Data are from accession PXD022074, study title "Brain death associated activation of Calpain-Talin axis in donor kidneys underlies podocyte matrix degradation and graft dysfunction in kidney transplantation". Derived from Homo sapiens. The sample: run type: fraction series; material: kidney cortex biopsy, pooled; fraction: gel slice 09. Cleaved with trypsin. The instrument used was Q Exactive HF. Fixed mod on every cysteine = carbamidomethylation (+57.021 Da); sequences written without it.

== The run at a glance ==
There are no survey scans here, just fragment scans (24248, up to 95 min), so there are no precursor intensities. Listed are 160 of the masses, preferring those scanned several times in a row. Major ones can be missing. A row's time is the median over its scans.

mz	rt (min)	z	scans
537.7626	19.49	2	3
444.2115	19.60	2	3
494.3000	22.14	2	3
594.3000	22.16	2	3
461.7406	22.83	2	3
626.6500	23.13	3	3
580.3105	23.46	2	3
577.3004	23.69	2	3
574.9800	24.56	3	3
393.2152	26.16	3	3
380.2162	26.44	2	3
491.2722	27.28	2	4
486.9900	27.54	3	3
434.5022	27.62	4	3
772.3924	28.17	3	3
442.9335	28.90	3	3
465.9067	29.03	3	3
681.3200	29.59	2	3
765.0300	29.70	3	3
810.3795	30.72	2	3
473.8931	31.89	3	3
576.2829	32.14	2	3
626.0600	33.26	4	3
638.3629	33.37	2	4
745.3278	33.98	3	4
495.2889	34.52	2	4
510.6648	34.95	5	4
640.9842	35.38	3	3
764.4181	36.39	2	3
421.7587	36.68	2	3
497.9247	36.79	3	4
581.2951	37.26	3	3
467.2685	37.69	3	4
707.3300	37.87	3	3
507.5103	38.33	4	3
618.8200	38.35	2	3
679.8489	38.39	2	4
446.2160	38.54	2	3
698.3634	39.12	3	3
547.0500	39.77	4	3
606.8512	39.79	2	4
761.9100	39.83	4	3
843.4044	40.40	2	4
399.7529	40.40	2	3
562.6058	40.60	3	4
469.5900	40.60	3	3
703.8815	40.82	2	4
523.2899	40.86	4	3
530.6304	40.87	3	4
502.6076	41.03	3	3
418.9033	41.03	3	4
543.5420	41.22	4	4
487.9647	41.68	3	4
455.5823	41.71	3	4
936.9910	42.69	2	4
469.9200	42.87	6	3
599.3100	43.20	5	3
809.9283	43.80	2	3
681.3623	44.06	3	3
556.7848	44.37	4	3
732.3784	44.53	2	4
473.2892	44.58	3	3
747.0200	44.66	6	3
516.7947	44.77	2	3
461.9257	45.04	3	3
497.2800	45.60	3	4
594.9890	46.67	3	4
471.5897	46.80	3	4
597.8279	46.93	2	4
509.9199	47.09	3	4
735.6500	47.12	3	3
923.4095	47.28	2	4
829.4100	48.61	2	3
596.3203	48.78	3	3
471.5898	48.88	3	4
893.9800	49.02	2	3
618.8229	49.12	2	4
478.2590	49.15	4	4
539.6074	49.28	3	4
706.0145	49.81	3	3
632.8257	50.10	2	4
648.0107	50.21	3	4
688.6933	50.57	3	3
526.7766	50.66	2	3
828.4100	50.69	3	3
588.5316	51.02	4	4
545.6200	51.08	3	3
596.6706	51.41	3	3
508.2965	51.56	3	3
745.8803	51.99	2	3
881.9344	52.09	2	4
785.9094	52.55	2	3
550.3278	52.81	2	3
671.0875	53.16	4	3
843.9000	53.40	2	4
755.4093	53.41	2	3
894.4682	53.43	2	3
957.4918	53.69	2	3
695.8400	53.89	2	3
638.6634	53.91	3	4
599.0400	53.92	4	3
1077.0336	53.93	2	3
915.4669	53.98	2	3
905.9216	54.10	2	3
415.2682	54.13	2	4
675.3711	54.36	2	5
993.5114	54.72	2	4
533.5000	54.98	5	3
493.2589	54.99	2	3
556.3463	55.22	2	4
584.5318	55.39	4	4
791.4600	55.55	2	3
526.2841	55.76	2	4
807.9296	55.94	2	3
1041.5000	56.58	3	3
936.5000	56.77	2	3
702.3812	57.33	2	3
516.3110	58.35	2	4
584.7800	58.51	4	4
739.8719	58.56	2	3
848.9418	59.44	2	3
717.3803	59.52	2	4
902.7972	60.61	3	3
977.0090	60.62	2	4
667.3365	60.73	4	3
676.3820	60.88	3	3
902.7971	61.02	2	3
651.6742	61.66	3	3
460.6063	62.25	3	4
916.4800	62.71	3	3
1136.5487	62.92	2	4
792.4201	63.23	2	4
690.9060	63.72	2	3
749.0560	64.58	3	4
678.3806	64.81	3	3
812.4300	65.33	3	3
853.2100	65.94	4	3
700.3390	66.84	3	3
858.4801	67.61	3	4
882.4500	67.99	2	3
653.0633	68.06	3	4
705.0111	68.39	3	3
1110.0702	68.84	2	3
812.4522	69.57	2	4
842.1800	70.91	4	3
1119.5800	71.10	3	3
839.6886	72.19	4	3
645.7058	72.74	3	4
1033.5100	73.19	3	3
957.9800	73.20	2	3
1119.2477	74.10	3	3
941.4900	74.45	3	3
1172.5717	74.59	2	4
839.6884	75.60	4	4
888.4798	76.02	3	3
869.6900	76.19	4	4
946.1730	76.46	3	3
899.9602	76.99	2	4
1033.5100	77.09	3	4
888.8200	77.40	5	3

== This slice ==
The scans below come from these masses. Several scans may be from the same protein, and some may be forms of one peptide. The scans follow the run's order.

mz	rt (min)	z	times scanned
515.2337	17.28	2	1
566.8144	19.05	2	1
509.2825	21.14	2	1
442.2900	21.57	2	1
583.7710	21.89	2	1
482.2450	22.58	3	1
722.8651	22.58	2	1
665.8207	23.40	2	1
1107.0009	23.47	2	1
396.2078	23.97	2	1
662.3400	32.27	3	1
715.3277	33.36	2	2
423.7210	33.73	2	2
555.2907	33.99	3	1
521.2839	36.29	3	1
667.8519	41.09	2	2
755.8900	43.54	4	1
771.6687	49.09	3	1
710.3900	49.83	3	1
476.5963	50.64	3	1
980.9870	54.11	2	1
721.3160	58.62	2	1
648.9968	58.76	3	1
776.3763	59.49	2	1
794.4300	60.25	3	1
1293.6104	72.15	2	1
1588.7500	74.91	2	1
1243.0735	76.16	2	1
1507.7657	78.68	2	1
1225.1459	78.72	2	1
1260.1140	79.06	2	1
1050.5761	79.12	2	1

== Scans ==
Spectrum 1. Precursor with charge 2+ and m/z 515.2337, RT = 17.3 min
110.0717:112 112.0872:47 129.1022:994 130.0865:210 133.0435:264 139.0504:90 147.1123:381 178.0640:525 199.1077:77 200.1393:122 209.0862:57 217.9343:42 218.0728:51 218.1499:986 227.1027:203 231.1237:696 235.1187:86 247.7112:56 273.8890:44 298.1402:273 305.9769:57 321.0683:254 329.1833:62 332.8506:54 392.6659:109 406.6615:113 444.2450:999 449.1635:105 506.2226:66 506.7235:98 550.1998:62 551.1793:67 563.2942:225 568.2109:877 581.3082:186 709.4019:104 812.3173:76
Peptide candidates: {"CCKHPEAK": "99%"}
Marked peaks: y1 147.11; y2 218.15; y4 444.25; y5 581.31; y6 709.40; b2 321.07; b3 449.16; b6 812.32; b6^2+ 406.66; y1-H2O 129.10; y1-NH3 130.09; y2-H2O 200.14; y3-H2O 329.18; y5-H2O 563.29; b4-H2O 568.21; a1 133.04; prec-NH3^2+ 506.72; int(PE-CO) 199.11; int(PE) 227.10; int(HP) 235.12; int(PEA) 298.14; imm. H 110.07

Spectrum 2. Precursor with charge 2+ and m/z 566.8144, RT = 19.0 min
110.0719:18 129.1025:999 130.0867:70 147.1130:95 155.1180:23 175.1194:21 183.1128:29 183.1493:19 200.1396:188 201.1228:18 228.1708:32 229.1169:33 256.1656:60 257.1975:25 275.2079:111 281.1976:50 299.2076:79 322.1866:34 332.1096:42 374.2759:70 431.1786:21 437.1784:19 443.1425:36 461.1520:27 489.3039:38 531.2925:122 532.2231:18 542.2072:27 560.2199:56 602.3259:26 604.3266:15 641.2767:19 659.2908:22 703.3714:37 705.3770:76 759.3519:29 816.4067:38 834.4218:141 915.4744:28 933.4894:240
Peptide candidates: {"AKVETDDVKK": "99%"}
Marked peaks: y1 147.11; y2 275.21; y3 374.28; y4 489.30; y5 604.33; y6 705.38; y7 834.42; y8 933.49; y9^2+ 531.29; b2 200.14; b3 299.21; b7 759.35; y1-H2O 129.10; y1-NH3 130.09; y2-H2O 257.20; y7-H2O 816.41; y8-H2O 915.47; b2-NH3 183.11; b3-H2O 281.20; int(VE-CO) 201.12; int(KV) 228.17; int(VE) 229.12; int(TDD) 332.11; int(TDDV) 431.18; int(ETDD) 461.15

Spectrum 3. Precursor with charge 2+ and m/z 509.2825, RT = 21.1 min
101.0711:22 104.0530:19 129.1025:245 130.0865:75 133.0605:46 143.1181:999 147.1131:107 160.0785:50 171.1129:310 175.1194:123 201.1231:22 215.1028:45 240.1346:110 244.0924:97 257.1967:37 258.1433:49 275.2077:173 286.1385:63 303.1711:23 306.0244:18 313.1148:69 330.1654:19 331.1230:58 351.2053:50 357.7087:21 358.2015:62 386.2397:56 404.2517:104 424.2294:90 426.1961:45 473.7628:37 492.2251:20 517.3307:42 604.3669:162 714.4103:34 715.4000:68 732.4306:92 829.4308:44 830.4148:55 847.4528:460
Peptide candidates: {"AVDQSIEKK": "99%"}
Marked peaks: y1 147.11; y2 275.21; y3 404.25; y4 517.33; y5 604.37; y6 732.43; y7 847.45; y7^2+ 424.23; y8^2+ 473.76; b2 171.11; b3 286.14; y1-H2O 129.10; y1-NH3 130.09; y2-H2O 257.20; y3-H2O 386.24; y6-H2O 714.41; y6-NH3 715.40; y6-H2O^2+ 357.71; y6-NH3^2+ 358.20; a2 143.12; a3 258.14; int(SI) 201.12; int(VD) 215.10; int(DQ) 244.09; int(DQS-H2O) 313.11; int(SIE) 330.17; int(DQS) 331.12; imm. Q 101.07

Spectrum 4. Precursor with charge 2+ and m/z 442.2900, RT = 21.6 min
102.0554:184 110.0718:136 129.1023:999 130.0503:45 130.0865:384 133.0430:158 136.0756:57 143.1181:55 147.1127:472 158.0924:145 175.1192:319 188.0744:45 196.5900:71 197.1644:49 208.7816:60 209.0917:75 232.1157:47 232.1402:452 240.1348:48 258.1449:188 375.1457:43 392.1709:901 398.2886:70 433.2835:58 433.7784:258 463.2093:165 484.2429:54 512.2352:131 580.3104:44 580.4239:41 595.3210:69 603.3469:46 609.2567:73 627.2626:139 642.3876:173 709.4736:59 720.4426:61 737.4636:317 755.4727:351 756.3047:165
Peptide candidates: {"KIRPLEK": "95%"}
Marked peaks: y1 147.11; y5 642.39; y6 755.47; b3 398.29; b6 737.46; y1-H2O 129.10; y1-NH3 130.09; y2-H2O 258.14; b6-NH3 720.44; a6 709.47; prec-H2O^2+ 433.28; prec-NH3^2+ 433.78; imm. E 102.06

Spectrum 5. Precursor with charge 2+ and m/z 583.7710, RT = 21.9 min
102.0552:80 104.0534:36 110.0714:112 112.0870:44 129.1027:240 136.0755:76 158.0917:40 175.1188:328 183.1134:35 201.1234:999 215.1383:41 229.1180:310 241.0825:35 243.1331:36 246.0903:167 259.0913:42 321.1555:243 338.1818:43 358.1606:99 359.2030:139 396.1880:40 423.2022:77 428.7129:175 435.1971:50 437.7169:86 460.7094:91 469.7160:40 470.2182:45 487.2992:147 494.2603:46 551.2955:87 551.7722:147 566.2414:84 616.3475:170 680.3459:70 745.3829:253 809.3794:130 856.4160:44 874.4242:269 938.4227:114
Peptide candidates: {"DLEEEKTM[+15.9949]R": "99%"}
Marked peaks: y1 175.12; y3 423.20; y4 551.30; y6 809.38; y7 938.42; y7^2+ 469.72; b2 229.12; b3 358.16; y1-NH3 158.09; y3-CH4SO 359.20; y4-CH4SO 487.30; y6-CH4SO 745.38; y6-H2O^2+ 396.19; y7-CH4SO 874.42; y7-CH4SO^2+ 437.72; y7-H2O^2+ 460.71; a2 201.12; prec-CH4SO^2+ 551.77; int(LE-CO) 215.14; int(EE-H2O) 241.08; int(LE) 243.13; int(EE) 259.09; imm. E 102.06; imm. M 104.05; imm. R-NH3 112.09; y7^2+ isotope 470.22

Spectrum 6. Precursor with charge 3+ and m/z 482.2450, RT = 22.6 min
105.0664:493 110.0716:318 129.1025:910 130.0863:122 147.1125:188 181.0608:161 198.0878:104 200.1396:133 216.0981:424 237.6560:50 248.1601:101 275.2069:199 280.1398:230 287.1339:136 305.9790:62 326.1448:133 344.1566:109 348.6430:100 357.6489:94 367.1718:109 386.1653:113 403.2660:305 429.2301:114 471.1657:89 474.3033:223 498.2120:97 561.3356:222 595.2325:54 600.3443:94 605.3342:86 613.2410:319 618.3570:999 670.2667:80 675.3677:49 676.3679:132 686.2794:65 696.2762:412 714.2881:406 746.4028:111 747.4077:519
Peptide candidates: {"AAHSMDTLGSAGAKK": "99%"}
Marked peaks: y1 147.11; y2 275.21; y4 403.27; y5 474.30; y5^2+ 237.66; y6 561.34; y7 618.36; b3 280.14; b4 367.17; b5 498.21; b6 613.24; b7 714.29; b7^2+ 357.65; y1-H2O 129.10; y1-NH3 130.09; y7-H2O 600.34; b6-H2O 595.23; b7-H2O 696.28; b7-H2O^2+ 348.64; int(GSA-H2O) 198.09; int(AK) 200.14; int(GSA) 216.10; int(SAGA) 287.13; int(HSMD) 471.17; imm. H 110.07

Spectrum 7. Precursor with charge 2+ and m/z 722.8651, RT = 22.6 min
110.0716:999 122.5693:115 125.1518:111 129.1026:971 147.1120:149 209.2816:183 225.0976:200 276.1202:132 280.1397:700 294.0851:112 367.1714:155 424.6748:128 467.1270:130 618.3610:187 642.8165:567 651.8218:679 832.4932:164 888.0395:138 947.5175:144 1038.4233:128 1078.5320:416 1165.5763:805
Same neutral mass as scan 6, in a different charge state and at about the same time. Recurring here: scan 6's b3, b4, y1 and y7.
Peptide candidates: {"AAHSMDTLGSAGAKK": "99%"}
Marked peaks: y1 147.11; y7 618.36; y9 832.49; y10 947.52; y12 1165.58; y13^2+ 651.82; b3 280.14; b4 367.17; y1-H2O 129.10; y13-H2O^2+ 642.82; int(HS) 225.10; imm. H 110.07

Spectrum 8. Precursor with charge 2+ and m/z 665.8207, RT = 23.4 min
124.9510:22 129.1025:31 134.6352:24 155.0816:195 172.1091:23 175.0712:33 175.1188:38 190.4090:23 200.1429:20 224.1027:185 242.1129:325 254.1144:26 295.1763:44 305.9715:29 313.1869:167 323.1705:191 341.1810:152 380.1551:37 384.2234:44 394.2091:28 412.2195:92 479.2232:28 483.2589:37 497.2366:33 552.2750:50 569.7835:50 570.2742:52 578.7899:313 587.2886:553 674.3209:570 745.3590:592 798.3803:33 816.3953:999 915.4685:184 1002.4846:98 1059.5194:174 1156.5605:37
Peptide candidates: {"SSPGSVAASPSGGGGR": "99%"}
Marked peaks: y1 175.12; y7 587.29; y8 674.32; y9 745.36; y10 816.40; y11 915.47; y13 1059.52; y14 1156.56; y14^2+ 578.79; b2 175.07; y10-H2O 798.38; y14-H2O^2+ 569.78; b3-H2O 254.11; b6-H2O 497.24; int(PG) 155.08; int(SPG-H2O) 224.10; int(SPG) 242.11; int(PGSV) 341.18; int(PGSVA) 412.22; int(PGSVAA) 483.26

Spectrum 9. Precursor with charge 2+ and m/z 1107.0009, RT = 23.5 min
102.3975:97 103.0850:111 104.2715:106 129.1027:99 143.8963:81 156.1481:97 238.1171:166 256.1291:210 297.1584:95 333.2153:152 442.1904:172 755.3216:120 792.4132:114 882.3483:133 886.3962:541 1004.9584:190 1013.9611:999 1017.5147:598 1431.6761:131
Peptide candidates: {"ADPGTPENGNDQPQSDKESVK": "90%"}
Marked peaks: y3 333.22; y7 792.41; y9 1017.51; y13 1431.68; y16^2+ 886.40; y19^2+ 1013.96; b5 442.19; y1-H2O 129.10; y19-H2O^2+ 1004.96; a3 256.13

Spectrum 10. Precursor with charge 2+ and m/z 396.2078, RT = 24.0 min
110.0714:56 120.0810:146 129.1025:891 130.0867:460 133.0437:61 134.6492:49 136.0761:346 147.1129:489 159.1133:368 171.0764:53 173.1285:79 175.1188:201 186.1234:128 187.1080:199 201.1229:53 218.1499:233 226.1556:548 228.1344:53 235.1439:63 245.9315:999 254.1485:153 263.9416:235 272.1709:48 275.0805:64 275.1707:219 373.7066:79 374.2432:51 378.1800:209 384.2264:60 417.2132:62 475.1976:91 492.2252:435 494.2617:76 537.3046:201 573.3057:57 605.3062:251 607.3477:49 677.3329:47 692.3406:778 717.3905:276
Peptide candidates: {"VSINCAK": "99%"}
Marked peaks: y1 147.11; y2 218.15; y3 378.18; y4 492.23; y5 605.31; y6 692.34; b2 187.11; y1-H2O 129.10; y1-NH3 130.09; y2-NH3 201.12; y4-NH3 475.20; a2 159.11; int(IN) 228.13; int(NC) 275.08; imm. C(cam) 133.04

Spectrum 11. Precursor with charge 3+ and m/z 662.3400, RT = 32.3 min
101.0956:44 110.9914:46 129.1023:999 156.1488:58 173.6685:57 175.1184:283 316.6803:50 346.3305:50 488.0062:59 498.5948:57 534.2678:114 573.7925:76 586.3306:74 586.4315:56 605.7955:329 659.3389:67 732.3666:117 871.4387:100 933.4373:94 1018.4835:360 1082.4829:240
Peptide candidates: {"KKSSTIPSNNVYSGGSMAR via the M+1 peak": "55%", "KYDIYFADGKVYALYR": "15%"}
The fragments do not clearly separate these candidates.
Marked peaks (best match): y1 175.12; b2^2+ 129.10; b14^2+ 732.37

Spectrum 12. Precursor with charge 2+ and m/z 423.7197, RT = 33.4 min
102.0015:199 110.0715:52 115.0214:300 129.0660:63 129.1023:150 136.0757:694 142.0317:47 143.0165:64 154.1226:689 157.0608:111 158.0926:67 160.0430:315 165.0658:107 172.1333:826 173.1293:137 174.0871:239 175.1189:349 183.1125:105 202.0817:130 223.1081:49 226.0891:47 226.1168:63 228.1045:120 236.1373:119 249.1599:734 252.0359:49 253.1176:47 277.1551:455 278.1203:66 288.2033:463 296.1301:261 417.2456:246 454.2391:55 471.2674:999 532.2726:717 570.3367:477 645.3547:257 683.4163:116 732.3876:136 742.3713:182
Peptide candidates: {"NSLDELR": "99%"}
Marked peaks: y1 175.12; y2 288.20; y3 417.25; y4 532.27; y5 645.35; y6 732.39; b2 202.08; y1-NH3 158.09; a2 174.09

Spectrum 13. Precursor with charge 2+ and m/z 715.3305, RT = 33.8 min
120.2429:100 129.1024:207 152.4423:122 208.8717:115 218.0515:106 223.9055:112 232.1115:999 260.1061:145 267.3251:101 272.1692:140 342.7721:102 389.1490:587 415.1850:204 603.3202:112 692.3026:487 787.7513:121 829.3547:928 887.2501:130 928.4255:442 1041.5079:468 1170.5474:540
Peptide candidates: {"CVELVHEEMQR": "99%"}
Marked peaks: y5 692.30; y6 829.35; y6^2+ 415.19; y7 928.43; y8 1041.51; y9 1170.55; b2 260.11; b3 389.15; a2 232.11

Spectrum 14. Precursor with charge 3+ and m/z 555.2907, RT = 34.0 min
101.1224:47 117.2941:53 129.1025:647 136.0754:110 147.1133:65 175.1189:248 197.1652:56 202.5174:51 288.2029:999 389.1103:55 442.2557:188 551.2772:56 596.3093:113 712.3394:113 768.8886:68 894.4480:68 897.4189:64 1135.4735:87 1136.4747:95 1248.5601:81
Peptide candidates: {"KIYCTDLRNPDIR": "90%"}
Marked peaks: y1 175.12; y2 288.20; y7^2+ 442.26; b7 894.45; y5-H2O 596.31; imm. Y 136.08

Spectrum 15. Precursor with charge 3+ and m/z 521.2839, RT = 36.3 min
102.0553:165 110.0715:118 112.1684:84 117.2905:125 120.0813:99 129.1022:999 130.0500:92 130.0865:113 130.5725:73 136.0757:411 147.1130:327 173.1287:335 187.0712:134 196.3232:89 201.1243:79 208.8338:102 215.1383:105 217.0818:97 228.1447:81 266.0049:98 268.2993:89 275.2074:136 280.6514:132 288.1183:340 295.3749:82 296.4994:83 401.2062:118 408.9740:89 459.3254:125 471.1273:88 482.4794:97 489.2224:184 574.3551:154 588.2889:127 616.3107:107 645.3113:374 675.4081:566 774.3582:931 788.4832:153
Peptide candidates: {"ARCTVGEITDALKK": "99%"}
Marked peaks: y1 147.11; y2 275.21; y4 459.33; y5 574.36; y6 675.41; y7 788.48; b2 228.14; b4 489.22; b5 588.29; b6 645.31; b7 774.36; y1-H2O 129.10; y1-NH3 130.09; int(TV-CO) 173.13; int(GE) 187.07; int(TV) 201.12; int(IT) 215.14; int(TD) 217.08; int(TDA) 288.12; imm. E 102.06

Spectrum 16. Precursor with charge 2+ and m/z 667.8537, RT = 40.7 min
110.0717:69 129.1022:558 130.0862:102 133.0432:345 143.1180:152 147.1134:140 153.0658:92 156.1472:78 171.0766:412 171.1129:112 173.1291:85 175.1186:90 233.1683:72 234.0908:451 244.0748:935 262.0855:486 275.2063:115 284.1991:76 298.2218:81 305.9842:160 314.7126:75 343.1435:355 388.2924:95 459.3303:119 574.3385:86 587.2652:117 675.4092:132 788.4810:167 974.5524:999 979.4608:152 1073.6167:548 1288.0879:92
Relative to scan 15, the neutral mass is about 227.14 Da lighter. The peaks in common include scan 15's y1, y2, y4, y6 and y7. Shifted by that mass: scan 15's b4 to 262.09 (b2 here).
Peptide candidates: {"CTVGEITDALKK": "99%"}
Marked peaks: y1 147.11; y2 275.21; y3 388.29; y4 459.33; y6 675.41; y7 788.48; y9 974.55; y10 1073.62; b2 262.09; y1-H2O 129.10; y1-NH3 130.09; b2-H2O 244.07; b3-H2O 343.14; a1 133.04; a2 234.09

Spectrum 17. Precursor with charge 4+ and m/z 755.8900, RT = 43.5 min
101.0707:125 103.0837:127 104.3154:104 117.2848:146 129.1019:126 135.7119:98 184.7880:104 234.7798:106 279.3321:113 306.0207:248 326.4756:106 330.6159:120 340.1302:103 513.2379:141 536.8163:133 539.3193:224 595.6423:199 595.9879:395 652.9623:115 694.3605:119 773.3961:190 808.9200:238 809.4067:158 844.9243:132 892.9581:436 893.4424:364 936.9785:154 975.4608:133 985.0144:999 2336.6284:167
Peptide candidates: {"VPSALAPASQEPSPAASAEADGKLIQDSRR via the M+1 peak": "55%", "VPSALAPASQ[+0.9840]EPSPAASAEADGKLIQDSRR": "5%"}
Deamidation and a 13C precursor both add about 1 Da.
Marked peaks (best match): y9^2+ 536.82; y12^2+ 694.36; y14^2+ 773.40; y15^2+ 808.92; y17^2+ 892.96; y17^3+ 595.64; y19^2+ 985.01; b6 539.32; imm. Q 101.07

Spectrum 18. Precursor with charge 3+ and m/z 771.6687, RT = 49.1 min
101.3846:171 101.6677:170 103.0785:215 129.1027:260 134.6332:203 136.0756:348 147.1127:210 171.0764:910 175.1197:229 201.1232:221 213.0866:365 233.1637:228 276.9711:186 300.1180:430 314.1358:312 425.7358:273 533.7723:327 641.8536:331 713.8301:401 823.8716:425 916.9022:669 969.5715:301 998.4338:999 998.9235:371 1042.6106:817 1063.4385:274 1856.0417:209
Peptide candidates: no confident match

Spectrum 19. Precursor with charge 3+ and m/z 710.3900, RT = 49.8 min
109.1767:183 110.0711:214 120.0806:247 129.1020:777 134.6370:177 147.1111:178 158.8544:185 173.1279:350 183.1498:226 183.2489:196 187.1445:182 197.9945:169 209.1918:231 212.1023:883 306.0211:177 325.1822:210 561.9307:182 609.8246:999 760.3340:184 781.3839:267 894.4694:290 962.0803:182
Peptide candidates: no peptide assigned

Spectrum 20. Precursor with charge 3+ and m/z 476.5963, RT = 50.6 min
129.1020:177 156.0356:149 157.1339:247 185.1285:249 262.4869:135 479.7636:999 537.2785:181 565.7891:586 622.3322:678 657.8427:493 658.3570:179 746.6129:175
Peptide candidates: {"LALGN[+0.9840]GLRGDVWR": "90%"}
Marked peaks: y8^2+ 479.76; y9^2+ 537.28; y10^2+ 565.79; y11^2+ 622.33; b2 185.13; a2 157.13

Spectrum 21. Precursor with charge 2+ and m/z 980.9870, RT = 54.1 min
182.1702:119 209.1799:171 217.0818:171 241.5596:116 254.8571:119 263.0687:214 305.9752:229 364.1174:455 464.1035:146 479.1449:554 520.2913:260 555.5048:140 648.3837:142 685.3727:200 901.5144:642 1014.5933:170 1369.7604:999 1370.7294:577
Peptide candidates: {"DTM[+15.9949]DLPEELPGVKPFTR": "99%"}
Marked peaks: y4 520.29; y5 648.38; y8 901.51; y9 1014.59; y12 1369.76; y12^2+ 685.37; b2 217.08; b3 364.12; b4 479.14; int(M[+15.9949]D) 263.07

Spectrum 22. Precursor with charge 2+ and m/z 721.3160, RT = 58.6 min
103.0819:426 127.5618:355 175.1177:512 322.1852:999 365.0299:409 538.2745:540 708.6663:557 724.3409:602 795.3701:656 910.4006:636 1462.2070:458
Peptide candidates: {"SSDELDAWTDFR": "90%"}
Marked peaks: y1 175.12; y2 322.19; y5 724.34; y6 795.37; y7 910.40

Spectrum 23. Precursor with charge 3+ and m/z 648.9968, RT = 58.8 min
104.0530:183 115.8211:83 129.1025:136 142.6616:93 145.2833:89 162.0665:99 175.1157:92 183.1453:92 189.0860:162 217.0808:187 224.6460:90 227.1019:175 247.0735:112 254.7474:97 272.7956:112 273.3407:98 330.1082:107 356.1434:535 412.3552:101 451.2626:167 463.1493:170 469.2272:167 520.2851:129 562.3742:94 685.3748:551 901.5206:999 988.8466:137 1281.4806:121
Relative to scan 21, the neutral mass is about 15.99 Da lighter. Recurring here: scan 21's b2, y4, y8 and y12^2+. Shifted by that mass: that scan's b4 to 463.15.
Peptide candidates: {"DTMDLPEELPGVKPFTR": "90%"}
Marked peaks: y1 175.12; y4 520.29; y8 901.52; y8^2+ 451.26; y12^2+ 685.37; b2 217.08; b4 463.15; b3-H2O 330.11; a2 189.09; int(PE) 227.10; int(MD) 247.07; int(PEE) 356.14; int(LPEE) 469.23; imm. M 104.05

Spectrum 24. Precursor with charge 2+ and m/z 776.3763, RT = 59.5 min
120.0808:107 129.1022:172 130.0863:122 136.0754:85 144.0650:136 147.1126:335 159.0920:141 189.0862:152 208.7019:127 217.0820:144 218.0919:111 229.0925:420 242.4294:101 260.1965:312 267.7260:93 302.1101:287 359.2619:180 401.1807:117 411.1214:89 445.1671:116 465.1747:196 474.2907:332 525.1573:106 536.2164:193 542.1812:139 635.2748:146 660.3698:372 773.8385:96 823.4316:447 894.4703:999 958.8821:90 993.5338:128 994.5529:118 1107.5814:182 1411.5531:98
Peptide candidates: {"DTNNNVAYWDVLK": "99%"}
Marked peaks: y1 147.11; y2 260.20; y3 359.26; y4 474.29; y5 660.37; y6 823.43; y7 894.47; y8 993.53; y9 1107.58; b2 217.08; b4 445.17; y1-H2O 129.10; y1-NH3 130.09; b5-NH3 542.18; a2 189.09; int(NN) 229.09; int(WDV) 401.18; int(YWD) 465.17; int(AYWD) 536.22; imm. Y 136.08; imm. W 159.09

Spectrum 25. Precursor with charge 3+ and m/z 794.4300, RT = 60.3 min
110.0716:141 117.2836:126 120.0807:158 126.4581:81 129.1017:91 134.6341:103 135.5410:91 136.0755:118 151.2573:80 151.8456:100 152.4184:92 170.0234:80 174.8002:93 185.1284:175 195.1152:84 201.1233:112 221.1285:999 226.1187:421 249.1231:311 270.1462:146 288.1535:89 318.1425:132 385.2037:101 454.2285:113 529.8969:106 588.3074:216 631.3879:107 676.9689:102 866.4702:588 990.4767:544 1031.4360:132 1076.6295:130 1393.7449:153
Peptide candidates: {"TFSTVLPQIDTTGQLFVQTRK via the M+1 peak": "90%"}
Marked peaks: y5 631.39; y9 1076.63; y12 1393.74; y15^2+ 866.47; b2 249.12; y1-H2O 129.10; b3-H2O 318.14; a2 221.13; int(TV) 201.12; int(PQ) 226.12; int(STV-H2O) 270.15; int(STV) 288.15; int(PQID) 454.23; imm. F 120.08

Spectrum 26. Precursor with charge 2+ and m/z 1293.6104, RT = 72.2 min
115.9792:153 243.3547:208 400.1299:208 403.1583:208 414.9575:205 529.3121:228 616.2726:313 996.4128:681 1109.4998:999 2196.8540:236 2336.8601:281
Peptide candidates: {"[-17.0265]-QYQAAAHQDIPAMQQLSEWLM[+15.9949]K": "30%", "[-17.0265]-QYQAAAHQDIPAM[+15.9949]QQLSEWLMK": "25%"}
Positional isomers that this scan does not fully resolve.
Marked peaks (best match): b3 403.16; b6 616.27; b9 996.41; b10 1109.50; y4-CH4SO 529.31

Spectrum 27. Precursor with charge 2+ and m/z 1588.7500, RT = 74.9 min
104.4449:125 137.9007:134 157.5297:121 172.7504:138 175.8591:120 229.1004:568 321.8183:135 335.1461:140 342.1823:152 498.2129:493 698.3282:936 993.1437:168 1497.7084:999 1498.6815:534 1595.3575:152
Peptide candidates: {"TVPMINQGSYSENSGIPSMEELISIYCR via the M+1 peak": "50%"}
Marked peaks: y2 335.15; y3 498.21; y5 698.33; y12 1497.71; int(PM) 229.10; int(PMI) 342.18

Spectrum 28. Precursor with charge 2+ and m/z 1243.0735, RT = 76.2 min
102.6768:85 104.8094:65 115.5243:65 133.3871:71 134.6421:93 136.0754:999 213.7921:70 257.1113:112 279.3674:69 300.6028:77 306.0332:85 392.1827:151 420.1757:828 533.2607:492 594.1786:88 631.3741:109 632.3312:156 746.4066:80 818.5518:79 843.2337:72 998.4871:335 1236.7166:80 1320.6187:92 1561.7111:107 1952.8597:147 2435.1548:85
Peptide candidates: {"[+42.0106]-VDYIVEYDYDAVHDDELTIR": "90%"}
Marked peaks: y5 631.37; y6 746.41; y8 998.49; y13 1561.71; y16 1952.86; b2 257.11; b3 420.18; b4 533.26; b5 632.33; a3 392.18; imm. Y 136.08

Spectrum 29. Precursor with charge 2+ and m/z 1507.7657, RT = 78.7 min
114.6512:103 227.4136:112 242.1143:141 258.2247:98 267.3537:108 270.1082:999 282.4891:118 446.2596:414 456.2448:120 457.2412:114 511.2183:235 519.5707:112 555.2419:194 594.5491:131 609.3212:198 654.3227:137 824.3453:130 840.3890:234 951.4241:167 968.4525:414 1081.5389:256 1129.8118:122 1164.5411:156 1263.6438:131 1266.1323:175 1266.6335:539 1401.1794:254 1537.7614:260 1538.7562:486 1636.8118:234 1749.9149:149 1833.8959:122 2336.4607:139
Peptide candidates: {"TLPGDPGSPTDVQLVTQQVIQCAYDIAK": "90%"}
Marked peaks: y4 446.26; y5 609.32; y7 840.39; y8 968.45; y9 1081.54; y13 1537.76; y15 1749.91; y23^2+ 1266.13; y8-NH3 951.42; int(PGS) 242.11; int(PGD) 270.11; int(DVQL) 456.24; int(VTQQ) 457.24; int(PGSPTD) 555.24

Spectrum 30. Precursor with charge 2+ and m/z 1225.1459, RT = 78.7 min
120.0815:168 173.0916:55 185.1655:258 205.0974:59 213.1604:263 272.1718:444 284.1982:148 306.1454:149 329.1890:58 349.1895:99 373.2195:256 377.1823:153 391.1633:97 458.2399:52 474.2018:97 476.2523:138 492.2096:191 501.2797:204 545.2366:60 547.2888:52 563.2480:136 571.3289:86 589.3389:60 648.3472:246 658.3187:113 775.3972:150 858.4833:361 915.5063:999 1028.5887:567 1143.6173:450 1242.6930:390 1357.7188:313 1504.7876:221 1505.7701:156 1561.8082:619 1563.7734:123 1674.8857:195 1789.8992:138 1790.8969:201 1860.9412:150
Peptide candidates: {"VIATGFADLGFDVDIGPLFQTPR": "99%"}
Marked peaks: y2 272.17; y3 373.22; y4 501.28; y5 648.35; y7 858.48; y8 915.51; y9 1028.59; y10 1143.62; y11 1242.69; y12 1357.72; y13 1504.79; y14 1561.81; y15 1674.89; y16 1789.90; y17 1860.94; b2 213.16; b3 284.20; b6 589.34; b8 775.40; b6-H2O 571.33; a2 185.17; int(AT) 173.09; int(GF) 205.10; int(TGF) 306.15; int(FQT) 377.18; int(GFAD) 391.16; imm. F 120.08; y16 isotope 1790.90

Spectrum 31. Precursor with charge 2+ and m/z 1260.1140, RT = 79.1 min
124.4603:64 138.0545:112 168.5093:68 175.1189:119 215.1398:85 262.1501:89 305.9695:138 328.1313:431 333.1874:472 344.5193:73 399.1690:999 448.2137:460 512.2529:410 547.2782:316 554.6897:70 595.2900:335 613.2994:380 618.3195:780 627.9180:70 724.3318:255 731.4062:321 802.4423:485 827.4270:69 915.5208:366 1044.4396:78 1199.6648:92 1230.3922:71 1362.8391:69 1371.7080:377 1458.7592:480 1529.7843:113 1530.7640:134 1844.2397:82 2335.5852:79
Peptide candidates: {"CLAALTECAASGDGNILALAVDASR": "99%"}
Marked peaks: y1 175.12; y2 262.15; y3 333.19; y4 448.21; y5 547.28; y6 618.32; y7 731.41; y8 802.44; y9 915.52; y12 1199.66; y14 1371.71; y15 1458.76; y16 1529.78; int(LT) 215.14

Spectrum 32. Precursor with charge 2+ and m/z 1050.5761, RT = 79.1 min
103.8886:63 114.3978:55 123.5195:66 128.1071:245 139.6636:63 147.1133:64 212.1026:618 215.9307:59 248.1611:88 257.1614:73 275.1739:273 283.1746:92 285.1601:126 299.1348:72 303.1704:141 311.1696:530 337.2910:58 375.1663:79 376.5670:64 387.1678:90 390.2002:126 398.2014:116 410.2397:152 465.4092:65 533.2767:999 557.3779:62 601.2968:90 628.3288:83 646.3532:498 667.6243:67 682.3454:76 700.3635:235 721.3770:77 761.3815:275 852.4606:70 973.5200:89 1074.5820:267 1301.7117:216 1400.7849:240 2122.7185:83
Peptide candidates: {"[+42.0106]-IFSPNVVNLTLVDLPGMTK": "85%"}
Marked peaks: y1 147.11; y2 248.16; y5 533.28; y6 646.35; y7 761.38; y9 973.52; y10 1074.58; y12 1301.71; y13 1400.78; b2 303.17; b3 390.20; b5 601.30; b6 700.36; b2-H2O 285.16; b6-H2O 682.35; a1 128.11; a2 275.17; int(PN) 212.10; int(SPN) 299.13; int(PNV) 311.17; int(PGMT) 387.17; int(SPNV) 398.20; int(PNVV) 410.24

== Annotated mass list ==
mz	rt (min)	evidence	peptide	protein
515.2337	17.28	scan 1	CCKHPEAK	ALB
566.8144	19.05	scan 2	AKVETDDVKK	CD2AP
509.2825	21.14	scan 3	AVDQSIEKK	SCARB2
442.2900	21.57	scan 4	KIRPLEK	OSBPL10
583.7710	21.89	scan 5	DLEEEKTM[+15.9949]R	CD2AP
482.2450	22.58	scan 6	AAHSMDTLGSAGAKK	ACAD11
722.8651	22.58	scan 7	AAHSMDTLGSAGAKK	ACAD11
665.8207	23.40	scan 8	SSPGSVAASPSGGGGR	OSBPL10
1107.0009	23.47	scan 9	ADPGTPENGNDQPQSDKESVK	EMCN
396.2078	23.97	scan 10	VSINCAK	OSBPL10
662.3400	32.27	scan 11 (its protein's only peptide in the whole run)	KKSSTIPSNNVYSGGSMAR via the M+1 peak (uncertain)	MARK1, if the peptide is right (rests on one peptide)
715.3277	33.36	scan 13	CVELVHEEMQR	DNM1L
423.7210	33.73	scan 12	NSLDELR	CD2AP
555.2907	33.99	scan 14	KIYCTDLRNPDIR	WDR48
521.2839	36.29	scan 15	ARCTVGEITDALKK	MMUT
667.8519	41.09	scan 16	CTVGEITDALKK	MMUT
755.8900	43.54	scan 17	VPSALAPASQEPSPAASAEADGKLIQDSRR via the M+1 peak (uncertain)	DNM1L, if the peptide is right
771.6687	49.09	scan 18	unknown	-
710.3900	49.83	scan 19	unknown	-
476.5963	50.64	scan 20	LALGN[+0.9840]GLRGDVWR	SLC27A2
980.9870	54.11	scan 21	DTM[+15.9949]DLPEELPGVKPFTR	MMUT
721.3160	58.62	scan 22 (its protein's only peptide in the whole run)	SSDELDAWTDFR	FOXO3 (rests on one peptide)
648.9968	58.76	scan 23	DTMDLPEELPGVKPFTR	MMUT
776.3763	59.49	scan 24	DTNNNVAYWDVLK	WDR48
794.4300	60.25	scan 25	TFSTVLPQIDTTGQLFVQTRK via the M+1 peak	ACAD11
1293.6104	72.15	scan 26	[-17.0265]-QYQAAAHQDIPAMQQLSEWLM[+15.9949]K (only a guess)	ACAD11, if the peptide is right
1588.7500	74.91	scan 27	TVPMINQGSYSENSGIPSMEELISIYCR via the M+1 peak (uncertain)	ACAD11, if the peptide is right
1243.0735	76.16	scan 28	[+42.0106]-VDYIVEYDYDAVHDDELTIR	CD2AP
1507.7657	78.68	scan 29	TLPGDPGSPTDVQLVTQQVIQCAYDIAK	GIT2
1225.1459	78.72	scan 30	VIATGFADLGFDVDIGPLFQTPR	MMUT
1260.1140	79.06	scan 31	CLAALTECAASGDGNILALAVDASR	MMUT
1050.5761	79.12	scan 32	[+42.0106]-IFSPNVVNLTLVDLPGMTK	DNM1L

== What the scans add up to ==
- Scans 2, 5, 12 and 28: 4 peptides of CD2-associated protein (CD2AP, Q9Y5K6). These scans cover residues 2-21, 571-587 and 614-622 of its 639 residues.
- Scans 4, 8 and 10: 3 peptides of Oxysterol-binding protein-related protein 10 (OSBPL10, Q9BXB5). These scans cover residues 56-71, 611-617 and 686-692 of its 764 residues.
- Scans 6, 7 and 25: 2 peptides of Acyl-CoA dehydrogenase family member 11 (ACAD11, Q709F0). These scans cover residues 358-378 and 691-705 of its 780 residues. Scans 26 and 27 may belong here too.
- Scans 13 and 32: 2 peptides of Dynamin-1-like protein (DNM1L, O00429). These scans cover residues 134-152 and 431-441 of its 736 residues. Scan 17 may belong here too.
- Scans 14 and 24: 2 peptides of WD repeat-containing protein 48 (WDR48, Q8TAF3). These scans cover residues 275-287 and 379-391 of its 677 residues.
- Scans 15, 16, 21, 23, 30 and 31: 5 peptides of Methylmalonyl-CoA mutase, mitochondrial (MMUT, P22033). These scans cover residues 77-93, 533-571 and 633-655 of its 750 residues.